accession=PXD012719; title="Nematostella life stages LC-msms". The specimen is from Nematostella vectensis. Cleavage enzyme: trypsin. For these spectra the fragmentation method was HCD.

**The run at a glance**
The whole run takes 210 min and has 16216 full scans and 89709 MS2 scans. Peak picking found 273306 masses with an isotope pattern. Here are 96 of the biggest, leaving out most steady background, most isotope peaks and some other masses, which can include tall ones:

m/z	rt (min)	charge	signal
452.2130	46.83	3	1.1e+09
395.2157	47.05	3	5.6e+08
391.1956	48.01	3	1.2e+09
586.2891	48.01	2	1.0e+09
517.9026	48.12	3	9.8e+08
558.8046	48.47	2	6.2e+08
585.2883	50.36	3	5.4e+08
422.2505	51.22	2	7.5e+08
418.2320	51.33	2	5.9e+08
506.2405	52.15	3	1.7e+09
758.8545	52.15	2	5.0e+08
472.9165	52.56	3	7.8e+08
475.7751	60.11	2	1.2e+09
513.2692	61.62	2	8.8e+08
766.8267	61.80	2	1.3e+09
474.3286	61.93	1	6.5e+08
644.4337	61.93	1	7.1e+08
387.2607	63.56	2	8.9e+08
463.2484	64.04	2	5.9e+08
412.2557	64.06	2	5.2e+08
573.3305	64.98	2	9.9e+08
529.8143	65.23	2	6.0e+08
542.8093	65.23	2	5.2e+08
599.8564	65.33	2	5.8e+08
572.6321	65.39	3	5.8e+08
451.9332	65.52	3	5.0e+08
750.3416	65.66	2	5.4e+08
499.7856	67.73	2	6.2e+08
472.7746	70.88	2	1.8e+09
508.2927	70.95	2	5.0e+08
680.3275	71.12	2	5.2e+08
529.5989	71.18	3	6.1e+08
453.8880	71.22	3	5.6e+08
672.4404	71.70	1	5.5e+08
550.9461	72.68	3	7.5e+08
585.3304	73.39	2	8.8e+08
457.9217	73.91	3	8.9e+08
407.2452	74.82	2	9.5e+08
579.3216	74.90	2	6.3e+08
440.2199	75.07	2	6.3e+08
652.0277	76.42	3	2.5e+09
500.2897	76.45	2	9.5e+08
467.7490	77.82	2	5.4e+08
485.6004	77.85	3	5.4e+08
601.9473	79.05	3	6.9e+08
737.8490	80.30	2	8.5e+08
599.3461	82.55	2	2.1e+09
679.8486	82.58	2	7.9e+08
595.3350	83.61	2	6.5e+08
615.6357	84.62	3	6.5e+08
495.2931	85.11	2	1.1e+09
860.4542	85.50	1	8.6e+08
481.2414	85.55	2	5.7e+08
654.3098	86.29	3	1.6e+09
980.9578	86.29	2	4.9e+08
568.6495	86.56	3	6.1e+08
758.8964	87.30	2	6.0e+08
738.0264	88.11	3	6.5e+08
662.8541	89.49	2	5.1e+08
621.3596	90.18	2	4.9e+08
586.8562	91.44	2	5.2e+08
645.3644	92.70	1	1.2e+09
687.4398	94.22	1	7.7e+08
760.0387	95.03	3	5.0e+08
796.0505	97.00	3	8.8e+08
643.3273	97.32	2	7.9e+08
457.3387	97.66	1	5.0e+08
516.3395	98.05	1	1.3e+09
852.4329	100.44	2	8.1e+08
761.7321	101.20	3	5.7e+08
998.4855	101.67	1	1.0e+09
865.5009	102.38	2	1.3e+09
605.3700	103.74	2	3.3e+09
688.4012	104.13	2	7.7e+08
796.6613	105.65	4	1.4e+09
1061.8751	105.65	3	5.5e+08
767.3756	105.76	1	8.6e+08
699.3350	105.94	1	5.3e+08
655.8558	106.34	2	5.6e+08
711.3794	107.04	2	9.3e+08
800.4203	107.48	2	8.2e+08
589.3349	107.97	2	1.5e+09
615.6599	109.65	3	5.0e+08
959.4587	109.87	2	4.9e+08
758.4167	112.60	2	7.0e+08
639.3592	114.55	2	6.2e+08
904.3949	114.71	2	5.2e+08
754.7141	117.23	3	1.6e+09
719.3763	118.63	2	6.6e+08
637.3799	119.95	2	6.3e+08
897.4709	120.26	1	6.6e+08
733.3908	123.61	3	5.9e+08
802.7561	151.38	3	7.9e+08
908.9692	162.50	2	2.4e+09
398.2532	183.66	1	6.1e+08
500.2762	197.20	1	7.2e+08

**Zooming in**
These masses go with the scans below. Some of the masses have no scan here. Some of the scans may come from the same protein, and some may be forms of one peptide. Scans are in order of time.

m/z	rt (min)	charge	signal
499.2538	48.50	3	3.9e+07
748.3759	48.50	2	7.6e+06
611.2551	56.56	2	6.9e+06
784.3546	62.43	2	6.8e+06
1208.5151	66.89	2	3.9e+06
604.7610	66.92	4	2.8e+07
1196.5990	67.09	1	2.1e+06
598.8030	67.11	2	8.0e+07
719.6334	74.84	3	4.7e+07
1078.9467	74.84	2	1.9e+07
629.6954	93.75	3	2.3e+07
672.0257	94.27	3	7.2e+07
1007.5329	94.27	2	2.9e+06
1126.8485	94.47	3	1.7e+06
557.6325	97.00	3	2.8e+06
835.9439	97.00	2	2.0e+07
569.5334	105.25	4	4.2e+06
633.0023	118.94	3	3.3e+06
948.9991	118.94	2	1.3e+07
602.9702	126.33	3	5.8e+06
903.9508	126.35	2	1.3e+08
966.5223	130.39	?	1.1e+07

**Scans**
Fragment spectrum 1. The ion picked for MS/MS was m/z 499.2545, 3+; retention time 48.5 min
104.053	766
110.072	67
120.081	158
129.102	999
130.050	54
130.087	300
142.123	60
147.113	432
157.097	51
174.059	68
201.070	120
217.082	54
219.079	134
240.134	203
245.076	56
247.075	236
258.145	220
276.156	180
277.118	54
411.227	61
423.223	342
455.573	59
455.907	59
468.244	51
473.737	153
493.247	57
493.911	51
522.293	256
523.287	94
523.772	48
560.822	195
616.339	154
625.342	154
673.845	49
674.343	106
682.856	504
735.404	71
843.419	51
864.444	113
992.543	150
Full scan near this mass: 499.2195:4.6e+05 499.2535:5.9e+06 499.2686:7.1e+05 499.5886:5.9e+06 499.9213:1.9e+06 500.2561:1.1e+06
Annotated peaks: 147.11 y1+ | 276.16 y2+ | 423.22 y3+ | 522.29 y4+ | 735.40 y6+ | 864.44 y7+ | 992.54 y8+ | 560.82 y9++ | 625.34 y10++ | 682.86 y11++ | 455.57 y11+++ | 247.08 b2+ | 129.10 y1-H2O+ | 130.09 y1-NH3+ | 258.15 y2-H2O+ | 616.34 y10-H2O++ | 673.85 y11-H2O++ | 674.34 y11-NH3++ | 219.08 a2+ | 493.25 p-H2O+++ | 217.08 int. DE-CO | 245.08 int. DE | 277.12 int. FE | 104.05 M immonium | 120.08 F immonium | 455.91 y11+++ iso1
Candidates, best first:
  MDEKKENVVFEK: high
Protein: ADF-H domain-containing protein (NEMVEDRAFT_v1g236923, A7S4X7)

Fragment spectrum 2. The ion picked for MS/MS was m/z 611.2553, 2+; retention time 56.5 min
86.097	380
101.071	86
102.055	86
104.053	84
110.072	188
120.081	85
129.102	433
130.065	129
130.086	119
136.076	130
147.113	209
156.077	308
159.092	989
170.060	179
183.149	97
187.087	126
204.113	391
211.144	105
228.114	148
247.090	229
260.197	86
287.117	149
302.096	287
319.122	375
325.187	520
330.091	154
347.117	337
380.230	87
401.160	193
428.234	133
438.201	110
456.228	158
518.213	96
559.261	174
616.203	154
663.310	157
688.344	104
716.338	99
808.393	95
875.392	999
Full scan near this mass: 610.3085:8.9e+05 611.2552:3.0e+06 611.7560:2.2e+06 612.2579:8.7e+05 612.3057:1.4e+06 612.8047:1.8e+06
Annotated peaks: 147.11 y1+ | 260.20 y2+ | 663.31 y5+ | 875.39 y7+ | 438.20 y7++ | 518.21 y8++ | 347.12 b2+ | 129.10 y1-H2O+ | 130.09 y1-NH3+ | 319.12 a2+ | 616.20 int. PDNC[+57.0215]E | 86.10 L/I immonium | 102.06 E immonium | 159.09 W immonium
Candidates, best first:
  WC[+57.0215]PDNC[+57.0215]EIK: high
Protein: ADF-H domain-containing protein (NEMVEDRAFT_v1g236923, A7S4X7)

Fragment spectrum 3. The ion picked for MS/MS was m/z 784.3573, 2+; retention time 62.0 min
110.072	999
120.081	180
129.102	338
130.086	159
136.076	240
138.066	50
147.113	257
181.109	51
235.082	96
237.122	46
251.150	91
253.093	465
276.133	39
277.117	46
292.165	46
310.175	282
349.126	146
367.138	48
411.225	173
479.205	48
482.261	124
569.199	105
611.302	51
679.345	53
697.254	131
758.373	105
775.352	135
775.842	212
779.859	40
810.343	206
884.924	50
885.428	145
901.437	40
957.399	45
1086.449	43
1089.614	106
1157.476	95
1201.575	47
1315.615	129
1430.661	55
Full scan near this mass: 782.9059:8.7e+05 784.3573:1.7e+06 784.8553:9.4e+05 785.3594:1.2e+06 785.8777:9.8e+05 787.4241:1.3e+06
Annotated peaks: 147.11 y1+ | 310.18 y2+ | 411.23 y3+ | 482.26 y4+ | 611.30 y5+ | 758.37 y6+ | 1201.58 y10+ | 1315.62 y11+ | 1430.66 y12+ | 253.09 b2+ | 367.14 b3+ | 569.20 b5+ | 697.25 b6+ | 349.13 b6++ | 810.34 b7+ | 957.40 b8+ | 479.21 b8++ | 1086.45 b9+ | 1157.48 b10+ | 129.10 y1-H2O+ | 130.09 y1-NH3+ | 292.17 y2-H2O+ | 235.08 b2-H2O+ | 775.35 p-H2O++ | 775.84 p-NH3++ | 277.12 int. FE | 110.07 H immonium | 120.08 F immonium | 136.08 Y immonium
Candidates, best first:
  HDNSDQIFEATYK: high
Protein: Arsenite methyltransferase (NEMVEDRAFT_v1g98842, A7RZM6)

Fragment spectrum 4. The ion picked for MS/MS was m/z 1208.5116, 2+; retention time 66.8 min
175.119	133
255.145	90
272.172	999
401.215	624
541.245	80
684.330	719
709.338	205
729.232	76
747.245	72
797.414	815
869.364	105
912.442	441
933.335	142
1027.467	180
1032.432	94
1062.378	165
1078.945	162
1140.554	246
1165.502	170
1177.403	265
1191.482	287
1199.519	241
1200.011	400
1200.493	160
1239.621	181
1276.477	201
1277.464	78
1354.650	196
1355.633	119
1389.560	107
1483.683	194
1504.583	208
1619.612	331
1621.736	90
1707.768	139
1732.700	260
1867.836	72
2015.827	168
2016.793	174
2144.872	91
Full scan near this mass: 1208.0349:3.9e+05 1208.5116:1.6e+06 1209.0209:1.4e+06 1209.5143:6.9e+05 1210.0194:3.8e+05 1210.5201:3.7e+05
Annotated peaks: 175.12 y1+ | 272.17 y2+ | 401.22 y3+ | 684.33 y6+ | 797.41 y7+ | 912.44 y8+ | 1027.47 y9+ | 1140.55 y10+ | 1239.62 y11+ | 1354.65 y12+ | 1483.68 y13+ | 1707.77 y15+ | 1078.95 y18++ | 933.34 b7+ | 1062.38 b8+ | 1177.40 b9+ | 1276.48 b10+ | 1389.56 b11+ | 1504.58 b12+ | 1619.61 b13+ | 1732.70 b14+ | 2015.83 b17+ | 2144.87 b18+ | 255.15 y2-NH3+ | 1199.52 p-H2O++ | 1200.01 p-NH3++
Candidates, best first:
  MKC[+57.0215]EC[+57.0215]SHEDVLDDLPADEPR: high
Protein: ADF-H domain-containing protein (NEMVEDRAFT_v1g236923, A7S4X7)
Probably co-isolated: LESTTVNDHESGIYC[+57.0215]PAC[+57.0215]YAK, 2+, precursor 1208.04. Ions: 541.25 y4+ | 709.34 y6+ | 869.36 y7+ | 1032.43 y8+

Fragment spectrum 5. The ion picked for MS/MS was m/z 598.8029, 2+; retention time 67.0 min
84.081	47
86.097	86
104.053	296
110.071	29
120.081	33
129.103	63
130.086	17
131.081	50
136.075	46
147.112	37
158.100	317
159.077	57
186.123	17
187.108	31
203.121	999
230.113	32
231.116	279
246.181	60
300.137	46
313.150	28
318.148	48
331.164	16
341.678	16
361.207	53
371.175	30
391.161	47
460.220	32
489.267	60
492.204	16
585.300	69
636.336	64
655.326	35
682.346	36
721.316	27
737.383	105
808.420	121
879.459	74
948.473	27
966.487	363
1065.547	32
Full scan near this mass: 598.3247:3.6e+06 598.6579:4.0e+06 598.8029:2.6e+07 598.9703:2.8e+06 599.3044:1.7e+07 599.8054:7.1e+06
Annotated peaks: 147.11 y1+ | 246.18 y2+ | 361.21 y3+ | 489.27 y4+ | 636.34 y5+ | 737.38 y6+ | 808.42 y7+ | 879.46 y8+ | 966.49 y9+ | 1065.55 y10+ | 231.12 b2+ | 318.15 b3+ | 460.22 b5+ | 129.10 y1-H2O+ | 130.09 y1-NH3+ | 948.47 y9-H2O+ | 300.14 b3-H2O+ | 371.18 b4-H2O+ | 203.12 a2+ | 131.08 int. SA-CO | 159.08 int. SA | 187.11 int. VS | 230.11 int. SAA | 331.16 int. SAAT | 391.16 int. FQD | 84.08 K-NH3 immonium | 104.05 M immonium | 120.08 F immonium
Candidates, best first:
  MVSAATFQDVK: high
Protein: ADF-H domain-containing protein (NEMVEDRAFT_v1g236923, A7S4X7)

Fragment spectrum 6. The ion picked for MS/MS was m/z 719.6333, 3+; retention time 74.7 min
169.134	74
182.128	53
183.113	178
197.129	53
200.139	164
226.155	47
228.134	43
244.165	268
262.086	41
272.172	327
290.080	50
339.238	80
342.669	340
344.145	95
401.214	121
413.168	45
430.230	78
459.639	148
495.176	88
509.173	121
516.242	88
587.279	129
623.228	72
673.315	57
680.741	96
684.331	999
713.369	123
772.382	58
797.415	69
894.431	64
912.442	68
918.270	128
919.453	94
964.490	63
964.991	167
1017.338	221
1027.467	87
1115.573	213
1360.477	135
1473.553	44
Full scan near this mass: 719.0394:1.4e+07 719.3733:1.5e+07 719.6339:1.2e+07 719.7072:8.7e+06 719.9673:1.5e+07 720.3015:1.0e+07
Relative to scan 4, this peptide measures about 259.13 Da lighter. Recurring here: that scan's y2+, y3+, y6+, y7+, y8+ and y9+. Shifted by that mass: scan 4's b9+ to 918.27 (b7+ here), b10+ to 1017.34 (b8+ here), b13+ to 1360.48 (b11+ here), b14+ to 1473.55 (b12+ here).
Annotated peaks: 272.17 y2+ | 401.21 y3+ | 516.24 y4+ | 587.28 y5+ | 684.33 y6+ | 342.67 y6++ | 797.42 y7+ | 912.44 y8+ | 1027.47 y9+ | 290.08 b2+ | 918.27 b7+ | 459.64 b7++ | 1017.34 b8+ | 509.17 b8++ | 623.23 b10++ | 1360.48 b11+ | 680.74 b11++ | 1473.55 b12+ | 894.43 y8-H2O+ | 262.09 a2+ | 344.15 int. EDV | 413.17 int. PADE
Candidates, best first:
  C[+57.0215]EC[+57.0215]SHEDVLDDLPADEPR: high
Protein: ADF-H domain-containing protein (NEMVEDRAFT_v1g236923, A7S4X7)

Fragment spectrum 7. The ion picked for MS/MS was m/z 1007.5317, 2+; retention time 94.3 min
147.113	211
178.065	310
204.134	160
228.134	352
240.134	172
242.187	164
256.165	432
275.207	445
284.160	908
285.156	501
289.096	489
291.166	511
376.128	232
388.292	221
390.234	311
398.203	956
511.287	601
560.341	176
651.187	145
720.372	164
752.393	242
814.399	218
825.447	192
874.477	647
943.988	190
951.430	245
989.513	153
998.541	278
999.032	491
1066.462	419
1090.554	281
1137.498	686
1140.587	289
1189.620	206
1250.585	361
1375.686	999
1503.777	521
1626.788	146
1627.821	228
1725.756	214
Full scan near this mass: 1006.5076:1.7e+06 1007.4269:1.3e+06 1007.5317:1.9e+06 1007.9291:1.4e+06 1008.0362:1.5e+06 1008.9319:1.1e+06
Annotated peaks: 147.11 y1+ | 275.21 y2+ | 388.29 y3+ | 874.48 y7+ | 989.51 y8+ | 1090.55 y9+ | 1189.62 y10+ | 1375.69 y12+ | 1503.78 y13+ | 752.39 y13++ | 284.16 b3+ | 398.20 b4+ | 511.29 b5+ | 825.45 b8+ | 1140.59 b11+ | 1626.79 b15+ | 256.17 a3+ | 228.13 int. LN | 242.19 int. IK | 285.16 int. GLN
Candidates, best first:
  [+42.0106]-AGLNIKGEVTDGWNEIKK: high
Protein: ADF-H domain-containing protein (NEMVEDRAFT_v1g236923, A7S4X7)

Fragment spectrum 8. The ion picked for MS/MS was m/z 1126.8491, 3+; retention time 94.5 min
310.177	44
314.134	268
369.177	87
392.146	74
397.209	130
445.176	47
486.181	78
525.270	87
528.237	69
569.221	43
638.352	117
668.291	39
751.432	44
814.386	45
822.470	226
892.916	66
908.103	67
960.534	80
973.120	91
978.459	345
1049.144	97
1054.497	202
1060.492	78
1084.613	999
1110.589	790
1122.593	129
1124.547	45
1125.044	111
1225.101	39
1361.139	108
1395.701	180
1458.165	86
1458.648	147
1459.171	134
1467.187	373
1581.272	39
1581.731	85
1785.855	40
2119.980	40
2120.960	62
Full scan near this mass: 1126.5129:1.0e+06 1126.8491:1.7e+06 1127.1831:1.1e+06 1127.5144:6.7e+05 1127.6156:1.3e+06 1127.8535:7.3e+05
Annotated peaks: 310.18 y2+ | 397.21 y3+ | 525.27 y4+ | 638.35 y5+ | 751.43 y6+ | 822.47 y7+ | 1122.59 y9+ | 1395.70 y12+ | 2119.98 y18+ | 1060.49 y18++ | 1124.55 y19++ | 1361.14 y24++ | 1467.19 y26++ | 1054.50 y28+++ | 314.13 b3+ | 445.18 b4+ | 1458.17 y26-H2O++ | 1458.65 y26-NH3++ | 486.18 int. PDGSE | 1125.04 y19++ iso1
Candidates, best first:
  SEPMPDGSETVKGYDFNQGTDYHALLQSYK with an M+1 precursor: fairly high
Protein: deoxyhypusine synthase (NEMVEDRAFT_v1g172583, A7SNR4)

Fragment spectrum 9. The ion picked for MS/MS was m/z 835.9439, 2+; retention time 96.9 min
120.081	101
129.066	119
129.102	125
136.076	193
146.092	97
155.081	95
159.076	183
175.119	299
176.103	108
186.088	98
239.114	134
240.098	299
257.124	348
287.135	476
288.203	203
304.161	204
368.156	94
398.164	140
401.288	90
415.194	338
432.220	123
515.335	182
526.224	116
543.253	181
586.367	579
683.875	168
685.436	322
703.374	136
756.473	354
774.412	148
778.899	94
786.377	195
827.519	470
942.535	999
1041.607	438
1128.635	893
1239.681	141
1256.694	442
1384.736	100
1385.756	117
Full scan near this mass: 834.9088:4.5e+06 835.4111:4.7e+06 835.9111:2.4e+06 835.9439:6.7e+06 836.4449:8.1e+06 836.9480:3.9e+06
Annotated peaks: 175.12 y1+ | 288.20 y2+ | 401.29 y3+ | 515.34 y4+ | 586.37 y5+ | 685.44 y6+ | 756.47 y7+ | 942.54 y9+ | 1041.61 y10+ | 1128.64 y11+ | 1256.69 y12+ | 159.08 b2+ | 287.14 b3+ | 415.19 b4+ | 543.25 b5+ | 1239.68 y12-NH3+ | 683.88 y13-H2O++ | 398.16 b4-NH3+ | 526.22 b5-NH3+ | 186.09 int. GQ | 257.12 int. QQ
Candidates, best first:
  TGQQQSVDAAVANILR: high
Protein: Arsenite methyltransferase (NEMVEDRAFT_v1g98842, A7RZM6)

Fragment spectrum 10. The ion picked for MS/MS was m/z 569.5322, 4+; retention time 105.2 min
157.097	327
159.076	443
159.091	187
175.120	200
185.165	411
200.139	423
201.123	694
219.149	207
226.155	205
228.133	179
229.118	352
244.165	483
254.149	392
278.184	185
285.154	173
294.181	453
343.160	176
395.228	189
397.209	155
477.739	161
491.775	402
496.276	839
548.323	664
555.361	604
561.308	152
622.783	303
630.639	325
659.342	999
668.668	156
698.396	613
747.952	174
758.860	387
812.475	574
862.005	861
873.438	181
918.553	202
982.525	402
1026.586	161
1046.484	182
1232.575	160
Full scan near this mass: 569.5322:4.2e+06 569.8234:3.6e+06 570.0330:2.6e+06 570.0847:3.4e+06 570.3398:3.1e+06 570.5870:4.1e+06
Annotated peaks: 294.18 y2+ | 395.23 y3+ | 496.28 y4+ | 659.34 y5+ | 873.44 y7+ | 159.08 b2+ | 254.15 b3-H2O+ | 244.17 a3+
Candidates, best first:
  GTLPDHEKEFVFDVYTTFK with an M+2 precursor: fairly high
Protein: Arsenite methyltransferase (NEMVEDRAFT_v1g98842, A7RZM6)

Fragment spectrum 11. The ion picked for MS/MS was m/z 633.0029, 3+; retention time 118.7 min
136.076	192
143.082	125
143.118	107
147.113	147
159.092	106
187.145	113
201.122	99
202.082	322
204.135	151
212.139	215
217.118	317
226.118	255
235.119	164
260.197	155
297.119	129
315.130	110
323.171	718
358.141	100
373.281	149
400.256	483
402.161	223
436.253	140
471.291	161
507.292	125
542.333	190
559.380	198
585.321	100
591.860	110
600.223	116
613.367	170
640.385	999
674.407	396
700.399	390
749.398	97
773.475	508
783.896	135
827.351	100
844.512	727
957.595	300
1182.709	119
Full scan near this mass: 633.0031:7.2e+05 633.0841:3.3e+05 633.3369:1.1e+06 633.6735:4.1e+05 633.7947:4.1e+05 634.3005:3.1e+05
Annotated peaks: 147.11 y1+ | 260.20 y2+ | 373.28 y3+ | 187.15 y3++ | 559.38 y5+ | 674.41 y6+ | 773.48 y7+ | 844.51 y8+ | 957.60 y9+ | 1182.71 y11+ | 591.86 y11++ | 640.39 y12++ | 315.13 b3+ | 402.16 b4+ | 297.12 b3-H2O+ | 600.22 b6-H2O+ | 202.08 int. SN | 226.12 int. PQ | 323.17 int. PPQ | 436.25 int. PPQI | 507.29 int. PPQIA
Candidates, best first:
  [+42.0106]-ASNSSEPPQIAVDSVLLK: high
Protein: deoxyhypusine synthase (NEMVEDRAFT_v1g172583, A7SNR4)

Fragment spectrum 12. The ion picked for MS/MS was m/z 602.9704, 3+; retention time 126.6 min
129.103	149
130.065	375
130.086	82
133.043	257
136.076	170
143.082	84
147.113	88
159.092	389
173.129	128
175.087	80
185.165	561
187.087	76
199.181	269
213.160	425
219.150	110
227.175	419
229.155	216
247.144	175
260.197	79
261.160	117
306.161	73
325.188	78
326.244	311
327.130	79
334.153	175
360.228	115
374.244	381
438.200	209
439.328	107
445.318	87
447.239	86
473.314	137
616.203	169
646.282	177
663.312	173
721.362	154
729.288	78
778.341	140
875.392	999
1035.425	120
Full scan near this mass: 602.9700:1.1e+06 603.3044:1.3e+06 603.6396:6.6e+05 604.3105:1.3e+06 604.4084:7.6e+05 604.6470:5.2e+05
Against scan 2, this peptide measures about 585.39 Da heavier. Recurring here: that scan's y1+, y2+, y5+, y7+ and y7++.
Annotated peaks: 147.11 y1+ | 260.20 y2+ | 663.31 y5+ | 778.34 y6+ | 875.39 y7+ | 438.20 y7++ | 1035.43 y8+ | 213.16 b2+ | 326.24 b3+ | 439.33 b4+ | 129.10 y1-H2O+ | 130.09 y1-NH3+ | 646.28 y5-NH3+ | 185.17 a2+ | 199.18 int. LI-CO | 227.18 int. LI | 261.16 int. IF | 306.16 int. FW-CO | 327.13 int. PDN | 334.15 int. FW | 374.24 int. LIF | 447.24 int. IFW | 473.31 int. VLIF | 616.20 int. PDNC[+57.0215]E | 729.29 int. PDNC[+57.0215]EI | 133.04 C(cam) immonium | 159.09 W immonium
Candidates, best first:
  LVLIFWC[+57.0215]PDNC[+57.0215]EIK: high
Protein: ADF-H domain-containing protein (NEMVEDRAFT_v1g236923, A7S4X7)

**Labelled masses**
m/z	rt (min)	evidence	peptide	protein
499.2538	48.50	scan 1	MDEKKENVVFEK	ADF-H domain-containing protein (A7S4X7)
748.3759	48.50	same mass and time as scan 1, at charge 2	MDEKKENVVFEK	ADF-H domain-containing protein (A7S4X7)
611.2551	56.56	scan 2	WC[+57.0215]PDNC[+57.0215]EIK	ADF-H domain-containing protein (A7S4X7)
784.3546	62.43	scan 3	HDNSDQIFEATYK	Arsenite methyltransferase (A7RZM6)
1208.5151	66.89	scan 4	MKC[+57.0215]EC[+57.0215]SHEDVLDDLPADEPR	ADF-H domain-containing protein (A7S4X7)
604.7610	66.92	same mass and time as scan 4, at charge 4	MKC[+57.0215]EC[+57.0215]SHEDVLDDLPADEPR	ADF-H domain-containing protein (A7S4X7)
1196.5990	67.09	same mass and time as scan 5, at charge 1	MVSAATFQDVK	ADF-H domain-containing protein (A7S4X7)
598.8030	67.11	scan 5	MVSAATFQDVK	ADF-H domain-containing protein (A7S4X7)
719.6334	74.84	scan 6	C[+57.0215]EC[+57.0215]SHEDVLDDLPADEPR	ADF-H domain-containing protein (A7S4X7)
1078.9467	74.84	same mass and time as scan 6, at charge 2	C[+57.0215]EC[+57.0215]SHEDVLDDLPADEPR	ADF-H domain-containing protein (A7S4X7)
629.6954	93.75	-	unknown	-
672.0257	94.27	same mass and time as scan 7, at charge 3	[+42.0106]-AGLNIKGEVTDGWNEIKK	ADF-H domain-containing protein (A7S4X7)
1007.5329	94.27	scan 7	[+42.0106]-AGLNIKGEVTDGWNEIKK	ADF-H domain-containing protein (A7S4X7)
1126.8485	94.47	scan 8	SEPMPDGSETVKGYDFNQGTDYHALLQSYK with an M+1 precursor	deoxyhypusine synthase (A7SNR4)
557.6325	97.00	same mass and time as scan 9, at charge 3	TGQQQSVDAAVANILR	Arsenite methyltransferase (A7RZM6)
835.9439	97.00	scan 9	TGQQQSVDAAVANILR	Arsenite methyltransferase (A7RZM6)
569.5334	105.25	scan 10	GTLPDHEKEFVFDVYTTFK with an M+2 precursor	Arsenite methyltransferase (A7RZM6)
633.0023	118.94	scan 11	[+42.0106]-ASNSSEPPQIAVDSVLLK	deoxyhypusine synthase (A7SNR4)
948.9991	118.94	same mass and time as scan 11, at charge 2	[+42.0106]-ASNSSEPPQIAVDSVLLK	deoxyhypusine synthase (A7SNR4)
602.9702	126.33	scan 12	LVLIFWC[+57.0215]PDNC[+57.0215]EIK	ADF-H domain-containing protein (A7S4X7)
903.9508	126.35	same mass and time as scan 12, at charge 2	LVLIFWC[+57.0215]PDNC[+57.0215]EIK	ADF-H domain-containing protein (A7S4X7)
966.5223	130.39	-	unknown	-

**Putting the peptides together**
- Scans 1, 2, 4, 5, 6, 7 and 12: 7 peptides of ADF-H domain-containing protein (NEMVEDRAFT_v1g236923, A7S4X7). These scans cover residues 2-19, 31-42, 45-64, 83-96 and 99-109 of its 140 residues.
- Scans 3, 9 and 10: 3 peptides of Arsenite methyltransferase (NEMVEDRAFT_v1g98842, A7RZM6). These scans cover residues 262-309 of its 367 residues.
- Scans 8 and 11: 2 peptides of deoxyhypusine synthase (NEMVEDRAFT_v1g172583, A7SNR4). These scans cover residues 2-49 of its 366 residues.